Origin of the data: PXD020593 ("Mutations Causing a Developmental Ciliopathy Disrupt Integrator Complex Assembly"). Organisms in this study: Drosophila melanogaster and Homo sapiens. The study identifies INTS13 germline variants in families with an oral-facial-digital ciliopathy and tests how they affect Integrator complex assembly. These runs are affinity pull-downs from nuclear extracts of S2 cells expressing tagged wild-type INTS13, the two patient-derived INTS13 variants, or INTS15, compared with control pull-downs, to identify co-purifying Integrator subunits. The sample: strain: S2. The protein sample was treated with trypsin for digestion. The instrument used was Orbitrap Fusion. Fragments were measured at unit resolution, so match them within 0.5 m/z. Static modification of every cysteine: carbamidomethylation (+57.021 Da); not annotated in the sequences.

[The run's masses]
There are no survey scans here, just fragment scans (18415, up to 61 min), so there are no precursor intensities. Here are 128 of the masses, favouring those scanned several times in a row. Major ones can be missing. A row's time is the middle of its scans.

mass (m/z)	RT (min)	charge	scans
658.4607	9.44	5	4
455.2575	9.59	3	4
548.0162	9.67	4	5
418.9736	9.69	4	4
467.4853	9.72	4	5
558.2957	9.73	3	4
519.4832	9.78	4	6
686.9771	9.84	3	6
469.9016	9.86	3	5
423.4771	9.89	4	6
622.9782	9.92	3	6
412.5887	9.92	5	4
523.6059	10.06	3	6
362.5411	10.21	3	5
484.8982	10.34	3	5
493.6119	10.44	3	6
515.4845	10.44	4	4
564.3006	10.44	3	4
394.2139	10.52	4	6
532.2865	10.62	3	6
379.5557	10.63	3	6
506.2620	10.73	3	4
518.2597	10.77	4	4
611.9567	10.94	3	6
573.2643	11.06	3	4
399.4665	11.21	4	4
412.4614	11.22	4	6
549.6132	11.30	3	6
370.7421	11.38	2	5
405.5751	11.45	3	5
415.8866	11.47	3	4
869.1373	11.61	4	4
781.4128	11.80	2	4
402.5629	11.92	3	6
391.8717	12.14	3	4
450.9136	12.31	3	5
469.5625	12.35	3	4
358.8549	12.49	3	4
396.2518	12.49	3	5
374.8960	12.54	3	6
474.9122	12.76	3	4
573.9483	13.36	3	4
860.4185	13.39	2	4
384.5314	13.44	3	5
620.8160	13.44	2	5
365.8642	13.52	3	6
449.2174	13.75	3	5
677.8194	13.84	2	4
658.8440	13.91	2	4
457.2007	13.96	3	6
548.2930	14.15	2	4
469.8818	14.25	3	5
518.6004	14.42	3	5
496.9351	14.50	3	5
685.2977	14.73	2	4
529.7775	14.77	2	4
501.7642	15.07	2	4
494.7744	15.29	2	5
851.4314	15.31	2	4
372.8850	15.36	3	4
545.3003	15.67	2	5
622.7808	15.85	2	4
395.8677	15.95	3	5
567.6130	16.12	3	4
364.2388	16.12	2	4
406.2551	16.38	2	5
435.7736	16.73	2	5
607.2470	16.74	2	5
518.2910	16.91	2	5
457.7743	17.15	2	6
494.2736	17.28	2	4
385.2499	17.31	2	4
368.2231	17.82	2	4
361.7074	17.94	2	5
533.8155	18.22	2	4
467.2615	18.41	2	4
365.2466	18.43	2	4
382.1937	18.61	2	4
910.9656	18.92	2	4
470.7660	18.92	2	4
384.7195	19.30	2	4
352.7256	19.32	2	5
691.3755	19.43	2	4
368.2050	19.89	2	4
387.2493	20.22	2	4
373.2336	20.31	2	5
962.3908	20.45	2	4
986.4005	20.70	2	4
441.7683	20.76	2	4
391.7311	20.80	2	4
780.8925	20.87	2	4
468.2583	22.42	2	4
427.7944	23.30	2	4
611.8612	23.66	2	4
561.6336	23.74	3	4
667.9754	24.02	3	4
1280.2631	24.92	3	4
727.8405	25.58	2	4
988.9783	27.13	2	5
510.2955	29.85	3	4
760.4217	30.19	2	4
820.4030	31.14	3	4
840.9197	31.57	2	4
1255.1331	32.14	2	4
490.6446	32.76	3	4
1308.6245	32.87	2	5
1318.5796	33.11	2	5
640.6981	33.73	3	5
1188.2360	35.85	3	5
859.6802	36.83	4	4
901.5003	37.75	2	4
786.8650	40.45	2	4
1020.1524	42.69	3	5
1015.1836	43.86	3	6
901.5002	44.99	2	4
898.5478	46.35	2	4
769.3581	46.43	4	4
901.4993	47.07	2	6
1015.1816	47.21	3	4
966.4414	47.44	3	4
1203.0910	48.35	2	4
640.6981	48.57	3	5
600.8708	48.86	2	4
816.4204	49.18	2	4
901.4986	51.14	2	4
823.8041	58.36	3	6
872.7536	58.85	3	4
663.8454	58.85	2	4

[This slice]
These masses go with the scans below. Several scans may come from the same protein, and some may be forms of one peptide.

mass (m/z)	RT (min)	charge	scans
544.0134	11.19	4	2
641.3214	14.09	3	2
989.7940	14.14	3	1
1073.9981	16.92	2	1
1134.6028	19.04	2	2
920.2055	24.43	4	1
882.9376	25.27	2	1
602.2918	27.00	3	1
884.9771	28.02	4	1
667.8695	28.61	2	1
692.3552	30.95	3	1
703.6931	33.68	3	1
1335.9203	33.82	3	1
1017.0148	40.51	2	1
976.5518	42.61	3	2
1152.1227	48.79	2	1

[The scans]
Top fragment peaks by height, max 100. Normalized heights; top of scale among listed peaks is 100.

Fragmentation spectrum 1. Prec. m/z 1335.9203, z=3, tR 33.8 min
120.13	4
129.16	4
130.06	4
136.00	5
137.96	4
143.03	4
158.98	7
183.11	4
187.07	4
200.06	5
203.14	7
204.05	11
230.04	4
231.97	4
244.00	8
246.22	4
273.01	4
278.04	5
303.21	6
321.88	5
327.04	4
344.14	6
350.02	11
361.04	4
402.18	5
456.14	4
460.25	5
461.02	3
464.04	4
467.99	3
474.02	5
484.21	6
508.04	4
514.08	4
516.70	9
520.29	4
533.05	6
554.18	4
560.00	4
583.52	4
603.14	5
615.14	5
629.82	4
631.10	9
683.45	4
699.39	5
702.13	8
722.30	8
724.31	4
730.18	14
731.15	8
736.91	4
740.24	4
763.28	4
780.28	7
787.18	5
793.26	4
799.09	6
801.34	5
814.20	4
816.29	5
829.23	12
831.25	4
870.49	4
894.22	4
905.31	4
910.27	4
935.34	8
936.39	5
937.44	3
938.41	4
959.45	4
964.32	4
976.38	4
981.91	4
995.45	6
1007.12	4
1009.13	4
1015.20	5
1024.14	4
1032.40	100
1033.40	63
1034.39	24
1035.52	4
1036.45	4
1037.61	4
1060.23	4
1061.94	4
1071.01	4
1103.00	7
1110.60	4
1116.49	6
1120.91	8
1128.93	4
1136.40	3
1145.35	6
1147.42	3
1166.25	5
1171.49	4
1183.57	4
Annotation: 204.05 (y2 +GK), 402.18 (y4 +VV), 935.34 (y8), 1032.40 (y9 +P), 516.70 (y9^2+), 829.23 (y13^2+), 1036.45 (y18^2+), 136.00 (imm. Y), 158.98 (imm. W), 936.39 (y8 iso1), 1033.40 (y9 iso1)
First choice: VMDDENYNPDHGMDLTSQGAGTYWYLPPECFVVGK
Match confidence: good
Alternative assignments: nothing close

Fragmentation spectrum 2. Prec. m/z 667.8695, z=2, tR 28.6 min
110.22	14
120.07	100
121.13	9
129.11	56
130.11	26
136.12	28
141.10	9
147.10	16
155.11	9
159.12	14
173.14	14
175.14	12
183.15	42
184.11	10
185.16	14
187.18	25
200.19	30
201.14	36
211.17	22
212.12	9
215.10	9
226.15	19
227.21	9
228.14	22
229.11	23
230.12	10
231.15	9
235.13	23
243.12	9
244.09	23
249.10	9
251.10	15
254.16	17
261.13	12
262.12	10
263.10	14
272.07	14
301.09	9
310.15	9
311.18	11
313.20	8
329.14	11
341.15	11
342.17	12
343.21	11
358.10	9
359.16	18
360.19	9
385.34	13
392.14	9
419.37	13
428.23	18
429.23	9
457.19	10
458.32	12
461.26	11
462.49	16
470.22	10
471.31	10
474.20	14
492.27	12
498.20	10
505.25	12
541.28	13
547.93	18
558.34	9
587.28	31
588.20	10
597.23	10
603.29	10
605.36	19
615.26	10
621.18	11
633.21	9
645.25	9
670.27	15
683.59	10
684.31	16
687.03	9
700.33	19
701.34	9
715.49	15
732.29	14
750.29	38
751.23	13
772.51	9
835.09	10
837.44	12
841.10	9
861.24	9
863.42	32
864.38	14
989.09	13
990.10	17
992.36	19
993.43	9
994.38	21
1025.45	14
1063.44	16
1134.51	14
Annotation: 175.14 (y1 +R), 359.16 (y3 +AL), 458.32 (y4 +V), 587.28 (y5 +E), 750.29 (y6 +Y), 863.42 (y7 +I), 1063.44 (y9 +AE), 1134.51 (y10 +A), 201.14 (b2 +LS), 272.07 (b3 +A), 341.15 (y3-H2O), 342.17 (y3-NH3), 732.29 (y6-H2O), 183.15 (b2-H2O), 254.16 (b3-H2O), 173.14 (a2), 244.09 (a3), 588.20 (y5 iso1), 751.23 (y6 iso1), 864.38 (y7 iso1)
First choice: LSAAEIYEVALR
Match confidence: firm
Alternative assignments: nothing close

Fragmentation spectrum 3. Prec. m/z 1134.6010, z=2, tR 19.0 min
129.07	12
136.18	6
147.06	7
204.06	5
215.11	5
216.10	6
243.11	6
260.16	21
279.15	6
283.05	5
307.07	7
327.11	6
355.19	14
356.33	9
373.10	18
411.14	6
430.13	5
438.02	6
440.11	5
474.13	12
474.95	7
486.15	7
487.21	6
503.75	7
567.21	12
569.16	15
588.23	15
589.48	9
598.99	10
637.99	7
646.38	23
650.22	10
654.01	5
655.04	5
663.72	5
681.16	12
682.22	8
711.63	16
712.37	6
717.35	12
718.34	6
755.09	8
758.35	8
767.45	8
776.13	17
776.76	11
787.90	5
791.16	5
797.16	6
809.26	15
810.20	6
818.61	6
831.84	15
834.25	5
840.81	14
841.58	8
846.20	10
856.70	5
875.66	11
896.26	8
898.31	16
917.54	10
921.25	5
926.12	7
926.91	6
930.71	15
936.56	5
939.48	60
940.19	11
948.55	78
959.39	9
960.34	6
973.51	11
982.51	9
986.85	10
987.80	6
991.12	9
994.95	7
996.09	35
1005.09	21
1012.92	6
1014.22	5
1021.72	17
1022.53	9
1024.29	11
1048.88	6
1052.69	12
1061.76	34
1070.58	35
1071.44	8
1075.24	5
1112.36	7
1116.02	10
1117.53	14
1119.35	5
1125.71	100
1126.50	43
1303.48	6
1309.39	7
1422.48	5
Annotation: 147.06 (y1 +K), 260.16 (y2 +L), 474.13 (y4 +TI), 588.23 (y5 +N), 717.35 (y6 +E), 846.20 (y7 +E), 959.39 (y8 +L), 1070.58 (y19^2+), 430.13 (b4), 567.21 (b5 +H), 681.16 (b6 +N), 809.26 (b7 +Q), 896.26 (b8 +S), 1024.29 (b9 +Q), 1422.48 (b13), 840.81 (b15^2+ +EE), 1005.09 (b18^2+ +NTI), 129.07 (y1-H2O), 243.11 (y2-NH3), 996.09 (b18-H2O^2+), 355.19 (y3-H2O or b3-H2O), 373.10 (b3 or y3), 939.48 (y17-H2O^2+ or b17-H2O^2+), 948.55 (y17^2+ or b17^2+), 1061.76 (b19^2+ or y19-H2O^2+), 1125.71 (parent-H2O^2+), 718.34 (y6 iso1), 810.20 (b7 iso1), 960.34 (y8 iso1)
First choice: KPFGHNQSQATILEENTILK
Match confidence: firm
Alternative assignments: nothing close

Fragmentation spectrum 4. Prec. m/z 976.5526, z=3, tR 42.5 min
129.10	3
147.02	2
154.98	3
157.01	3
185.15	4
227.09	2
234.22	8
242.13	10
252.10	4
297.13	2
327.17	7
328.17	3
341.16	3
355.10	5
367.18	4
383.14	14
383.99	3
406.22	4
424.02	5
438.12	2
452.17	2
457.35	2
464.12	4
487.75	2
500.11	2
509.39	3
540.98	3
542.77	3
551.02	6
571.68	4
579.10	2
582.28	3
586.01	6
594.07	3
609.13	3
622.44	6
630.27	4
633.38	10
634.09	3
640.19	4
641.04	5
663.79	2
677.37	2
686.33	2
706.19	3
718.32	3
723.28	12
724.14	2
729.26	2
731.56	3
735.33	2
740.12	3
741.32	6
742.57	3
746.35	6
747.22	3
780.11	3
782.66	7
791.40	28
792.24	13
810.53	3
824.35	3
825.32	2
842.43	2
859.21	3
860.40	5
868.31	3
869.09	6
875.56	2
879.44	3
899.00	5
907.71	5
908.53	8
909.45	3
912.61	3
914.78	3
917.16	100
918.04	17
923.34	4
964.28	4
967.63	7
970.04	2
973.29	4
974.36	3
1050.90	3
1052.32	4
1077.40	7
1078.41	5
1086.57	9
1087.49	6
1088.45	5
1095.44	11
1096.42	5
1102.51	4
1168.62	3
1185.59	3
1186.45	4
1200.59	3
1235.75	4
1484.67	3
Annotation: 147.02 (y1 +K), 234.22 (y2 +S), 406.22 (y4 +TA), 633.38 (y6 +VQ), 746.35 (y7 +I), 1086.57 (y10 +LNL), 1185.59 (y11 +V), 791.40 (y15^2+), 917.16 (y18^2+ +PPG), 967.63 (y19^2+ +T), 185.15 (b2 +AL), 242.13 (b3 +G), 355.10 (b4 +L), 452.17 (b5 +P), 509.39 (b6 +G), 622.44 (b7 +L), 824.35 (b9 +DS), 1095.44 (b12 +VAT), 747.22 (y7 iso1), 1087.49 (y10 iso1), 1096.42 (b12 iso1)
First choice: ALGLPGLDSVATPPGPPTTVLNLIVQTASK
Match confidence: firm
Alternative assignments: nothing close

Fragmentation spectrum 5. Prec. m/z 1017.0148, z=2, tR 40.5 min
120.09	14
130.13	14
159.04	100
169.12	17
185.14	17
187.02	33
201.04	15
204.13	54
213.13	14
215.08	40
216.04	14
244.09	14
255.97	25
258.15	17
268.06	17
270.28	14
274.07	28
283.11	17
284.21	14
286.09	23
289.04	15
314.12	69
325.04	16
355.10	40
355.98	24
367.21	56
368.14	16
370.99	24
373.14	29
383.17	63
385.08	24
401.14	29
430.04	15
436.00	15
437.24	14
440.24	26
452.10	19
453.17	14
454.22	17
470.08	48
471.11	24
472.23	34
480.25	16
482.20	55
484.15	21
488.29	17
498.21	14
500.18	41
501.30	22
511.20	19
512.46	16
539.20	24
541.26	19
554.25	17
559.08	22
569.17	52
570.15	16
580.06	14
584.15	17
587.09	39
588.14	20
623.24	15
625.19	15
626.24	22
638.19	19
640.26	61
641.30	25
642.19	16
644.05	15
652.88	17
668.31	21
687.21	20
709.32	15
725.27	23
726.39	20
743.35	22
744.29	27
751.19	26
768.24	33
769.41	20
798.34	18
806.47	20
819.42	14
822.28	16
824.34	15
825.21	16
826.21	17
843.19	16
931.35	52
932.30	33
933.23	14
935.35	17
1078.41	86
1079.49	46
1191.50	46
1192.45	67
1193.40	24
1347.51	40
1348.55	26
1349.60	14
Annotation: 204.13 (y2 +GK), 367.21 (y3 +Y), 480.25 (y4 +L), 640.26 (y5 +C), 768.24 (y6 +Q), 931.35 (y7 +Y), 1078.41 (y8 +F), 1191.50 (y9 +I), 1347.51 (y11 +GV), 215.08 (b2 +VD), 314.12 (b3 +V), 500.18 (b4 +W), 587.09 (b5 +S), 743.35 (b7 +VG), 623.24 (y5-NH3), 482.20 (b4-H2O), 569.17 (b5-H2O), 668.31 (b6-H2O), 725.27 (b7-H2O), 824.34 (b8-H2O), 187.02 (a2), 286.09 (a3), 472.23 (a4), 120.09 (imm. F), 159.04 (imm. W), 368.14 (y3 iso1), 570.15 (b5-H2O iso1), 641.30 (y5 iso1), 769.41 (y6 iso1), 932.30 (y7 iso1), 1079.49 (y8 iso1), 1348.55 (y11 iso1)
First choice: VDVWSVGVIFYQCLYGK
Match confidence: firm
Alternative assignments: nothing close

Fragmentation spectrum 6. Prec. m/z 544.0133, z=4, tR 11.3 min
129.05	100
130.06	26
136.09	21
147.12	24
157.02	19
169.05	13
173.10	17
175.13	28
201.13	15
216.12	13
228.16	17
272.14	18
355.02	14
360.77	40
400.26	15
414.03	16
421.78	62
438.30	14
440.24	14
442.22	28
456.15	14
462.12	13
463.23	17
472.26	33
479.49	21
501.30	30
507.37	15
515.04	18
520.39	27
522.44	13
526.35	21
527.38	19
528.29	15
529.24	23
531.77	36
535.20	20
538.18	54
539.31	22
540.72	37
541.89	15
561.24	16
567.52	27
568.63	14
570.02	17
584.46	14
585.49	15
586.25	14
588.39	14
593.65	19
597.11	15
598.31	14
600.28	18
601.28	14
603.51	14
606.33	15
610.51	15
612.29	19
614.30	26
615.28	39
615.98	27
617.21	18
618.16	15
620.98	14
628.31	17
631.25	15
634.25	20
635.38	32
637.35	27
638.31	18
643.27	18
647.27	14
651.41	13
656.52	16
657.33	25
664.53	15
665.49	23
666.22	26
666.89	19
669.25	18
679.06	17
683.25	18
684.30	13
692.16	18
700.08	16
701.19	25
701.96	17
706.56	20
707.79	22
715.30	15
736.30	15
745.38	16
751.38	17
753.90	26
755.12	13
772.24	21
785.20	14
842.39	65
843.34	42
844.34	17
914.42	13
Annotation: 272.14 (y2 +PR), 400.26 (y3 +K), 501.30 (y4 +T), 745.38 (y6 +ML), 842.39 (y7 +P), 421.78 (y7^2+), 472.26 (y8^2+ +T), 637.35 (y11^2+ +SEN), 701.19 (b7), 772.24 (b8 +A), 615.98 (b13^2+), 157.02 (b2-H2O or y1-H2O), 175.13 (y1 or b2), 614.30 (y5 or b6), 666.22 (b14^2+ or y12^2+)
First choice: SSNHTSSAAGSENTPMLTKPR
Match confidence: firm
Alternative assignments: nothing close

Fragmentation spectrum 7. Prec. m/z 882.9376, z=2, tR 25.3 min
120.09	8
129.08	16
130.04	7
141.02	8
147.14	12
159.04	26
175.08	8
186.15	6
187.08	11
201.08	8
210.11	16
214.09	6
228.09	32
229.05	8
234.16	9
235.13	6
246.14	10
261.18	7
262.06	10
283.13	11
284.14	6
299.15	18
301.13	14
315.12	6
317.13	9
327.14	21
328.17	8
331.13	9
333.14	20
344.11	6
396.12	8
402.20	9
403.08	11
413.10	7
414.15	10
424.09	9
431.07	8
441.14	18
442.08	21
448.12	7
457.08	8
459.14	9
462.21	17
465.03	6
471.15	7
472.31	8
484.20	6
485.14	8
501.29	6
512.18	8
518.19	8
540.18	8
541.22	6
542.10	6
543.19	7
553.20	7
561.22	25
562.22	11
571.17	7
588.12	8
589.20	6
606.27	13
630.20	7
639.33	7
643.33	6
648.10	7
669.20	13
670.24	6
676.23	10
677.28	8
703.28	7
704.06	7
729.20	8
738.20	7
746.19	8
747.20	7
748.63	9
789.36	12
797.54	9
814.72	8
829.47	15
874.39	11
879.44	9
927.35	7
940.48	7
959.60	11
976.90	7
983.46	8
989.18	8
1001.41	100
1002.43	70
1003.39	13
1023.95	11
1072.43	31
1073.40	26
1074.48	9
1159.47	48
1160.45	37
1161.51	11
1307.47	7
Annotation: 147.14 (y1 +K), 246.14 (y2 +V), 333.14 (y3 +S), 462.21 (y4 +E), 561.22 (y5 +V), 789.36 (y7 +LD), 1001.41 (y9 +PD), 501.29 (y9^2+), 1072.43 (y10 +A), 1159.47 (y11 +S), 159.04 (b2 +AS), 459.14 (b5 +SVN), 606.27 (b6 +F), 129.08 (y1-H2O), 315.12 (y3-H2O), 543.19 (y5-H2O), 983.46 (y9-H2O), 141.02 (b2-H2O), 327.14 (b4-H2O), 441.14 (b5-H2O), 442.08 (b5-NH3), 588.12 (b6-H2O), 746.19 (b8-H2O), 317.13 (a4), 431.07 (a5), 228.09 (y2-H2O or b3-H2O), 676.23 (b7-NH3 or y6), 120.09 (imm. F), 562.22 (y5 iso1), 1002.43 (y9 iso1), 1073.40 (y10 iso1), 1160.45 (y11 iso1)
First choice: ASSVNFSAPDLDVESVK
Match confidence: firm
Alternative assignments: nothing close

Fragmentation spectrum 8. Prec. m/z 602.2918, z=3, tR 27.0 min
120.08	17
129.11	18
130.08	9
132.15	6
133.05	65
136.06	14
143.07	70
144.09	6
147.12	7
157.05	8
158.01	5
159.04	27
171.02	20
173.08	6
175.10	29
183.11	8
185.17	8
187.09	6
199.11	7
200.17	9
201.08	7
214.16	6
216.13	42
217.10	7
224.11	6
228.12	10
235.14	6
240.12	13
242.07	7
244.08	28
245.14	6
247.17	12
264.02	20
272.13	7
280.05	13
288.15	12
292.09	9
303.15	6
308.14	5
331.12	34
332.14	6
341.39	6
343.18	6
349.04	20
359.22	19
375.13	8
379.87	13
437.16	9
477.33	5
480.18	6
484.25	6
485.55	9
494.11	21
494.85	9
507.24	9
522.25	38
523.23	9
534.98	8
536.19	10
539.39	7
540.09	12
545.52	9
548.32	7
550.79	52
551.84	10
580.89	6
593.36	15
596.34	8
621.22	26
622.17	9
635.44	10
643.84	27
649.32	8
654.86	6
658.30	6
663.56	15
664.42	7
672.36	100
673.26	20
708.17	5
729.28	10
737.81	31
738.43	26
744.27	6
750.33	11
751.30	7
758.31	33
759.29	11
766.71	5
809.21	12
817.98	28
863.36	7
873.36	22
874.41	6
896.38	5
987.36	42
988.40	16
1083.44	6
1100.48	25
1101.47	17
Annotation: 175.10 (y1 +R), 288.15 (y2 +I), 359.22 (y3 +A), 522.25 (y4 +Y), 621.22 (y5 +V), 758.31 (y6 +H), 379.87 (y6^2+), 873.36 (y7 +D), 437.16 (y7^2+), 987.36 (y8 +N), 494.11 (y8^2+), 1100.48 (y9 +L), 550.79 (y9^2+), 643.84 (y10^2+ +W), 672.36 (y11^2+ +G), 737.81 (y12^2+ +M), 817.98 (y13^2+ +C), 171.02 (b2 +GL), 331.12 (b3 +C), 157.05 (y1-H2O), 1083.44 (y9-NH3), 750.33 (b13-H2O^2+), 143.07 (a2), 303.15 (a3), 136.06 (imm. Y), 159.04 (imm. W), 523.23 (y4 iso1), 622.17 (y5 iso1), 988.40 (y8 iso1), 1101.47 (y9 iso1)
First choice: GLCMGWLNDHVYAIR
Match confidence: firm
Alternative assignments: nothing close

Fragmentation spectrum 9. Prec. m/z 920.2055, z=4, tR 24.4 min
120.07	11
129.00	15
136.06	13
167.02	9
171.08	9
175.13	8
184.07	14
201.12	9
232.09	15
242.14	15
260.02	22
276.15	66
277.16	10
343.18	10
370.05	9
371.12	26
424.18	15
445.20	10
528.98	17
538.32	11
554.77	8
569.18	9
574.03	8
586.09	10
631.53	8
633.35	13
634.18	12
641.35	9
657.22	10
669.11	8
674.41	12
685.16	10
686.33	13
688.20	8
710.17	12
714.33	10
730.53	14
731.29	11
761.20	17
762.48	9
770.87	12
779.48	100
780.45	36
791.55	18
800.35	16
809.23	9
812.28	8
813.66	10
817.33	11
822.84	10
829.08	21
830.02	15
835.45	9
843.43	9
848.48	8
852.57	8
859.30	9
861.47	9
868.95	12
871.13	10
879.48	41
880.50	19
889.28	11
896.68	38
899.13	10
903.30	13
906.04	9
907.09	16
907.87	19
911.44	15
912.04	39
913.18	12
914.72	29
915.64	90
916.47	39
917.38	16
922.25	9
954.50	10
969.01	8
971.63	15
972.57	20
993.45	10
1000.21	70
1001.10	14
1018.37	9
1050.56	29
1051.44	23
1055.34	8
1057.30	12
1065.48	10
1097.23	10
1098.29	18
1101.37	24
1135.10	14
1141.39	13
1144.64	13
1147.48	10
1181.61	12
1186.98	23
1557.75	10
Annotation: 175.13 (y1 +R), 276.15 (y2 +T), 633.35 (y5 +EID), 761.20 (y6 +Q), 889.28 (y7 +K), 1018.37 (y8 +E), 1147.48 (y9 +E), 674.41 (y11^2+ +SL), 1557.75 (y13 +PL), 779.48 (y13^2+), 829.08 (y14^2+ +V), 879.48 (y15^2+ +T), 971.63 (y17^2+ +LA), 1000.21 (y18^2+ +G), 1050.56 (y19^2+ +T), 1101.37 (y20^2+ +T), 1144.64 (y21^2+ +S), 260.02 (b2 +QM), 370.05 (b3-H2O), 371.12 (b3-NH3), 586.09 (b5-H2O), 685.16 (b6-H2O), 800.35 (b7-H2O), 1057.30 (b9-NH3), 232.09 (a2), 868.95 (b17^2+ or y25^3+), 915.64 (parent-H2O^4+)
First choice: QMQSEVDKQMAGGSTTGLATVPLSLEEKQEIDTR
Match confidence: firm
Alternative assignments: nothing close

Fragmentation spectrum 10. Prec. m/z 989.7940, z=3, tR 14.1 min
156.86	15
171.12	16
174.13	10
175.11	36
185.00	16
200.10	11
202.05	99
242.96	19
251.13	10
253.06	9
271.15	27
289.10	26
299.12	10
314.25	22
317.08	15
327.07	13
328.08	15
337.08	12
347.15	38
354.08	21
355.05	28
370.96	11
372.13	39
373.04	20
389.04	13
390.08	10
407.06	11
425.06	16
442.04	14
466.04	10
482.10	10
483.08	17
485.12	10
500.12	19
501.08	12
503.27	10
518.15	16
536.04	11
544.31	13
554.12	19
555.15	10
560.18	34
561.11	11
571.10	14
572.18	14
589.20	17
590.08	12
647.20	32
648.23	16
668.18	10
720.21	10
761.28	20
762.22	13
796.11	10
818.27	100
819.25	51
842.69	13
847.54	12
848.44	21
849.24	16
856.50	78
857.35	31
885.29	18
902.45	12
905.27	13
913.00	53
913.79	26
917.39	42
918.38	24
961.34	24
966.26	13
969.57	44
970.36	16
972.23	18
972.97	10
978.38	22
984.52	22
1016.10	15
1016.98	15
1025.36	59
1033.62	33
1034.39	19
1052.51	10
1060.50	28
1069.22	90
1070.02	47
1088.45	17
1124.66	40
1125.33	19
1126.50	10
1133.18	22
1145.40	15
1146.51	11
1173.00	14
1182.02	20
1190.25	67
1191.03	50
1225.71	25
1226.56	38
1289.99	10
Annotation: 175.11 (y1 +R), 347.15 (y3 +GD), 503.27 (y5 +GV), 560.18 (y6 +G), 647.20 (y7 +S), 761.28 (y8 +N), 818.27 (y9 +G), 917.39 (y10 +V), 1088.45 (y12 +GN), 1145.40 (y13 +G), 856.50 (y20^2+), 913.00 (y21^2+ +L), 969.57 (y22^2+ +L), 1033.62 (y23^2+ +Q), 1069.22 (y24^2+ +A), 1133.18 (y25^2+ +Q), 1190.25 (y26^2+ +N), 1225.71 (y27^2+ +A), 202.05 (b2 +SN), 289.10 (b3 +S), 518.15 (b5 +TQ), 589.20 (b6 +A), 902.45 (b9 +NQA), 185.00 (b2-NH3), 372.13 (b4-H2O), 500.12 (b5-H2O), 885.29 (b9-NH3), 174.13 (a2 or y3^2+), 561.11 (y6 iso1), 648.23 (y7 iso1), 819.25 (y9 iso1), 918.38 (y10 iso1), 1146.51 (y13 iso1)
First choice: SNSTQANQAQLLHNGGGGSGGNVGNSGGVGDR
Match confidence: firm
Alternative assignments: nothing close

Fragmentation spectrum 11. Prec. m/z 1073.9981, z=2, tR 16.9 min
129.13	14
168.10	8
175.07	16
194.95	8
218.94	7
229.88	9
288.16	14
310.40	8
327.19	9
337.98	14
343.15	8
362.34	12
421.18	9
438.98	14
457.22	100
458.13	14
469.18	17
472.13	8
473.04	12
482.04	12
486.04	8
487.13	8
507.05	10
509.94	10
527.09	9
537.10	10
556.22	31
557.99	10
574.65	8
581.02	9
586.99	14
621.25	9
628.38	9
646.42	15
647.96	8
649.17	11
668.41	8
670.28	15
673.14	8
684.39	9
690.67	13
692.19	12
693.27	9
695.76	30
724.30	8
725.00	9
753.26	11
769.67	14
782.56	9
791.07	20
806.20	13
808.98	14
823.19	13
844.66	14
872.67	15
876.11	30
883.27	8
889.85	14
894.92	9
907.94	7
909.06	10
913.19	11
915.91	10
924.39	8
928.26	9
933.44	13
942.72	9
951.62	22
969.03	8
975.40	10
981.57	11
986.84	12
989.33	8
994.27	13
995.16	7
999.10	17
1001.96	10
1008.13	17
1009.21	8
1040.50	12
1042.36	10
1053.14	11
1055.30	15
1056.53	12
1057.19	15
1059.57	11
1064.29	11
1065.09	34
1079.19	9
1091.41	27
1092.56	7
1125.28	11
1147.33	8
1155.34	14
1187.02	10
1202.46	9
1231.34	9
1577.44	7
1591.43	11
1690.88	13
Annotation: 457.22 (y4), 556.22 (y5 +V), 421.18 (b3 +KYE), 649.17 (b5 +DI), 1231.34 (b10), 1591.43 (b13 +NMD), 343.15 (y3-NH3), 975.40 (b8-H2O), 621.25 (a5 or y11^2+), 1065.09 (parent-H2O^2+), 458.13 (y4 iso1)
First choice: KYEDICPSTHNMDVPNVK
Match confidence: firm
Alternative assignments: nothing close

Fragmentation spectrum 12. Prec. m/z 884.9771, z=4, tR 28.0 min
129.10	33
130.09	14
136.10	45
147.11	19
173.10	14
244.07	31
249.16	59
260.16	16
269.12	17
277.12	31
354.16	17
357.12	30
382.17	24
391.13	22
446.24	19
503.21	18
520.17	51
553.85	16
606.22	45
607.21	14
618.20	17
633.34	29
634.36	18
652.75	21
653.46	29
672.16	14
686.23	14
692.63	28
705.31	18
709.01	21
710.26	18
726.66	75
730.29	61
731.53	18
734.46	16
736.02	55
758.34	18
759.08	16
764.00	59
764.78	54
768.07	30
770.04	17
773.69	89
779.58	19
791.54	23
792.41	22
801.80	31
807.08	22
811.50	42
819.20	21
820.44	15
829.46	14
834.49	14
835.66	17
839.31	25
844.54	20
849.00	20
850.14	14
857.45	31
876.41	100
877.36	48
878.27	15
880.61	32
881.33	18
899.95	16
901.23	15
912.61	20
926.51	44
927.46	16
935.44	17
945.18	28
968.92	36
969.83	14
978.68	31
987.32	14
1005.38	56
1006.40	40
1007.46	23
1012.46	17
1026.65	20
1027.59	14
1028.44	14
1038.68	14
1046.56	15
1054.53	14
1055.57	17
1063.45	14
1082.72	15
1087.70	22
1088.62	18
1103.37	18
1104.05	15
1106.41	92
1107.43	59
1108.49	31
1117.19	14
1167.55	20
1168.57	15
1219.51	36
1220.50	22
Annotation: 147.11 (y1 +K), 260.16 (y2 +I), 446.24 (y4 +GE), 606.22 (y5 +C), 705.31 (y6 +V), 819.20 (y7 +N), 876.41 (y8 +G), 1005.38 (y9 +E), 1106.41 (y10 +T), 553.85 (y10^2+), 1219.51 (y11 +L), 857.45 (y16^2+), 1117.19 (y20^2+), 277.12 (b2 +YL), 391.13 (b3 +N), 520.17 (b4 +E), 633.34 (b5 +I), 1054.53 (b9), 1167.55 (b10 +I), 734.46 (b12^2+ +HY), 1046.56 (b18^2+), 1103.37 (b19^2+ +I), 736.02 (b19^3+), 773.69 (b20^3+ +L), 129.10 (y1-H2O), 249.16 (a2), 503.21 (y9^2+ or b4-NH3), 912.61 (b15^2+ or y17-H2O^2+), 968.92 (y26^3+ or y18-H2O^2+), 880.61 (parent-H2O^4+), 136.10 (imm. Y), 607.21 (y5 iso1), 877.36 (y8 iso1), 1006.40 (y9 iso1), 1107.43 (y10 iso1), 1168.57 (b10 iso1), 1220.50 (y11 iso1)
First choice: YLNEIKPPVIHYDLKPGNILLTEGNVCGEIK
Match confidence: firm
Alternative assignments: nothing close

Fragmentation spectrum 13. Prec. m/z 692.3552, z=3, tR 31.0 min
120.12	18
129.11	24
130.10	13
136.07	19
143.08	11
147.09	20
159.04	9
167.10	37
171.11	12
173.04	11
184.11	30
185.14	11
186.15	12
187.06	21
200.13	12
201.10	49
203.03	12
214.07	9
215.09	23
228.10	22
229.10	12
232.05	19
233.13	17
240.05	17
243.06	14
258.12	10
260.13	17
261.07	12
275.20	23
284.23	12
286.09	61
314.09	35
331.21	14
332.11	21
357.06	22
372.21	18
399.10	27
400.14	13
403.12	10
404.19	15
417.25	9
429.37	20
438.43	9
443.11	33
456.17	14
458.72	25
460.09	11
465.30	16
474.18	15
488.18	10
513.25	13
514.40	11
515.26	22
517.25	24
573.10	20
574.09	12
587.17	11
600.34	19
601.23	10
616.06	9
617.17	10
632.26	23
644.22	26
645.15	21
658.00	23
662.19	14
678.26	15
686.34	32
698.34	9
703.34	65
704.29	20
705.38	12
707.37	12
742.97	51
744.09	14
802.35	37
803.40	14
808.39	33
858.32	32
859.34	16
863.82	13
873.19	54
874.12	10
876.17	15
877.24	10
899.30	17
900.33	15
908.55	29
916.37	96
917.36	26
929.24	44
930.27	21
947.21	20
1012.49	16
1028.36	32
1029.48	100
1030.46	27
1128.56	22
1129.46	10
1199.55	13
Annotation: 147.09 (y1 +K), 275.20 (y2 +K), 404.19 (y3 +E), 517.25 (y4 +I), 632.26 (y5 +D), 703.34 (y6 +A), 802.35 (y7 +V), 916.37 (y8 +N), 1029.48 (y9 +L), 515.26 (y9^2+), 1128.56 (y10 +V), 1199.55 (y11 +A), 600.34 (y11^2+), 658.00 (y12^2+ +D), 707.37 (y13^2+ +V), 742.97 (y14^2+ +A), 808.39 (y15^2+ +M), 873.19 (y16^2+ +E), 908.55 (y17^2+ +A), 460.09 (b4), 662.19 (b6 +MA), 876.17 (b8 +VD), 947.21 (b9 +A), 474.18 (b9^2+), 258.12 (y2-NH3), 443.11 (b4-NH3), 573.10 (b5-H2O), 858.32 (b8-H2O), 1028.36 (b10-H2O), 232.05 (a2), 686.34 (parent-H2O^3+), 704.29 (y6 iso1), 803.40 (y7 iso1), 859.34 (b8-H2O iso1), 877.24 (b8 iso1), 917.36 (y8 iso1), 1030.46 (y9 iso1), 1129.46 (y10 iso1)
First choice: QMAEMAVDAVLNVADIEKK
Match confidence: firm
Alternative assignments: nothing close

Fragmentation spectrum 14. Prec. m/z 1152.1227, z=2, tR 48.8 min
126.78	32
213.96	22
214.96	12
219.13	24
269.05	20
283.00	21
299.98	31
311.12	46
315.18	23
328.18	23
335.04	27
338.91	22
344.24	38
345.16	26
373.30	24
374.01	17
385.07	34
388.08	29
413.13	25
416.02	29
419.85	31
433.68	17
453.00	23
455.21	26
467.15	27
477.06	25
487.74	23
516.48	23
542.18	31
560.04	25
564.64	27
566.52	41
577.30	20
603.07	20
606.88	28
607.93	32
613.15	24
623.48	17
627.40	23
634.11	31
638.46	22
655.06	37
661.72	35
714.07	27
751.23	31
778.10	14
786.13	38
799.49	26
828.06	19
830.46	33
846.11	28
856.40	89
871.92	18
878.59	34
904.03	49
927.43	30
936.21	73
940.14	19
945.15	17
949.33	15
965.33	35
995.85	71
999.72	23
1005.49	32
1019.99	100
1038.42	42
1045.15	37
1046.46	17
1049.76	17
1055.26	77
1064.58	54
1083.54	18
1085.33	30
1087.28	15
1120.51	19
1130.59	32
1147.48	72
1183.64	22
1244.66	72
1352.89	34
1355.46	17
Annotation: -
First choice: no peptide assigned

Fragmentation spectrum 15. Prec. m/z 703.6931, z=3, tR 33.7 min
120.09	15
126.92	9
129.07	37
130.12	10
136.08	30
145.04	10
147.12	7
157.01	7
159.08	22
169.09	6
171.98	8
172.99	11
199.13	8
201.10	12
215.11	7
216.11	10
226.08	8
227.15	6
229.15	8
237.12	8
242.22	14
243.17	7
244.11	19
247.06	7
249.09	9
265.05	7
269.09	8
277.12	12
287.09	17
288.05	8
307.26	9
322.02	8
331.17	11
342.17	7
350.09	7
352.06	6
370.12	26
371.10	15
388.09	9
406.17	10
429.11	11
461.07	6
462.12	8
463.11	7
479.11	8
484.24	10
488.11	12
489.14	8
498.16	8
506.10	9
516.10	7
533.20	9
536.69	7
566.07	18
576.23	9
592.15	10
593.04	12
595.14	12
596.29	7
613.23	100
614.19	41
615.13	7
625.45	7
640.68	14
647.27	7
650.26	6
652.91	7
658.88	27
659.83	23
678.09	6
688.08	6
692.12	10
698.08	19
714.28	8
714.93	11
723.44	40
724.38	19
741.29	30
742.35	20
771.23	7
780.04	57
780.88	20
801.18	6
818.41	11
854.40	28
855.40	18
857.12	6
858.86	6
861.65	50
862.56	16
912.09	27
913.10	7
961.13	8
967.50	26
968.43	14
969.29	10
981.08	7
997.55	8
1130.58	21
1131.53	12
Annotation: 237.12 (y4^2+), 461.07 (b4), 967.50 (b8), 484.24 (b8^2+), 741.29 (b13^2+), 854.40 (b15^2+ +RA), 157.01 (y1-H2O), 242.22 (b2-H2O), 698.08 (parent-H2O^3+), 120.09 (imm. F), 136.08 (imm. Y), 968.43 (b8 iso1)
First choice: KMSNNYNDVPFGIRAVQR
Match confidence: speculative
Alternative assignments: nothing close

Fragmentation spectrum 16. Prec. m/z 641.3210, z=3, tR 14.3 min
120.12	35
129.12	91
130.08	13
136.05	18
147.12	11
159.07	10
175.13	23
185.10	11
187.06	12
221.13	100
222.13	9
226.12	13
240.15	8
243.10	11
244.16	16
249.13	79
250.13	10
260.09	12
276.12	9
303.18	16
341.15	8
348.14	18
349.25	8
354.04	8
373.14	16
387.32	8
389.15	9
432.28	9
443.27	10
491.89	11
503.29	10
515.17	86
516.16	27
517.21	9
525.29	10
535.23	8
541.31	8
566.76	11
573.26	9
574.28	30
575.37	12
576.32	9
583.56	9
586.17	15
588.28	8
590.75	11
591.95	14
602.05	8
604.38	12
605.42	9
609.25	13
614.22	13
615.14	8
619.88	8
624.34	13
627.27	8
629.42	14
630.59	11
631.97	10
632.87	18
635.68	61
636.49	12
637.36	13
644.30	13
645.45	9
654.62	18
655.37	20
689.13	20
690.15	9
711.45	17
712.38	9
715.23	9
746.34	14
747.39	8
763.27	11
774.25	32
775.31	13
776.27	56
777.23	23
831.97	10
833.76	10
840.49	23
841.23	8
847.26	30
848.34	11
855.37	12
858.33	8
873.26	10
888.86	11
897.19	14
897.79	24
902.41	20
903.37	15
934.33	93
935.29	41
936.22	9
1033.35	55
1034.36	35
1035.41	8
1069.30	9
Annotation: 175.13 (y1 +R), 515.17 (y4 +PNE), 774.25 (y6 +MK), 902.41 (y7 +Q), 525.29 (y8^2+ +F), 604.38 (y10^2+ +GT), 711.45 (y12^2+ +IT), 776.27 (y13^2+ +E), 840.49 (y14^2+ +E), 243.10 (b2 +KN), 614.22 (b5 +EEI), 715.23 (b6 +T), 873.26 (b8 +GT), 354.04 (b3-H2O), 635.68 (parent-H2O^3+), 120.12 (imm. F), 516.16 (y4 iso1), 775.31 (y6 iso1)
First choice: KNEEITGTFQMKPNER
Match confidence: firm
Alternative assignments: nothing close

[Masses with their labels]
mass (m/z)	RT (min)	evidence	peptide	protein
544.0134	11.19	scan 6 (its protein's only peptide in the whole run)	SSNHTSSAAGSENTPMLTKPR	Taf12 (rests on one peptide)
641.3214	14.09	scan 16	KNEEITGTFQMKPNER	type I protein arginine methyltransferase (C0MJ37)
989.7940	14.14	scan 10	SNSTQANQAQLLHNGGGGSGGNVGNSGGVGDR	Tlk
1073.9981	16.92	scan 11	KYEDICPSTHNMDVPNVK	eEF5
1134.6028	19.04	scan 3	KPFGHNQSQATILEENTILK	Tlk
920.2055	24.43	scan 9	QMQSEVDKQMAGGSTTGLATVPLSLEEKQEIDTR	Pabp2
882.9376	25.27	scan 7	ASSVNFSAPDLDVESVK	ArfGAP3
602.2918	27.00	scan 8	GLCMGWLNDHVYAIR	Pp2A-29B
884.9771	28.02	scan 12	YLNEIKPPVIHYDLKPGNILLTEGNVCGEIK	Tlk
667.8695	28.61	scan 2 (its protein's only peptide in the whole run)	LSAAEIYEVALR	Bdbt (rests on one peptide)
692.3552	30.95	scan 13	QMAEMAVDAVLNVADIEKK	CCT5
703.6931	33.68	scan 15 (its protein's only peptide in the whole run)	KMSNNYNDVPFGIRAVQR (only a guess)	MFS16, if the peptide is right (rests on one peptide)
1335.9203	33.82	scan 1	VMDDENYNPDHGMDLTSQGAGTYWYLPPECFVVGK	Tlk
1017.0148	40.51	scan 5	VDVWSVGVIFYQCLYGK	Tlk
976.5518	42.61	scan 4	ALGLPGLDSVATPPGPPTTVLNLIVQTASK	MED1
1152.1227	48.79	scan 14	unknown	-

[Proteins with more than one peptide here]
- Scans 1, 3, 5, 10 and 12: 5 peptides of non-specific serine/threonine protein kinase (Tlk, B7Z126). These scans cover residues 1019-1050, 1268-1298, 1307-1341 and 1350-1386 of its 1489 residues.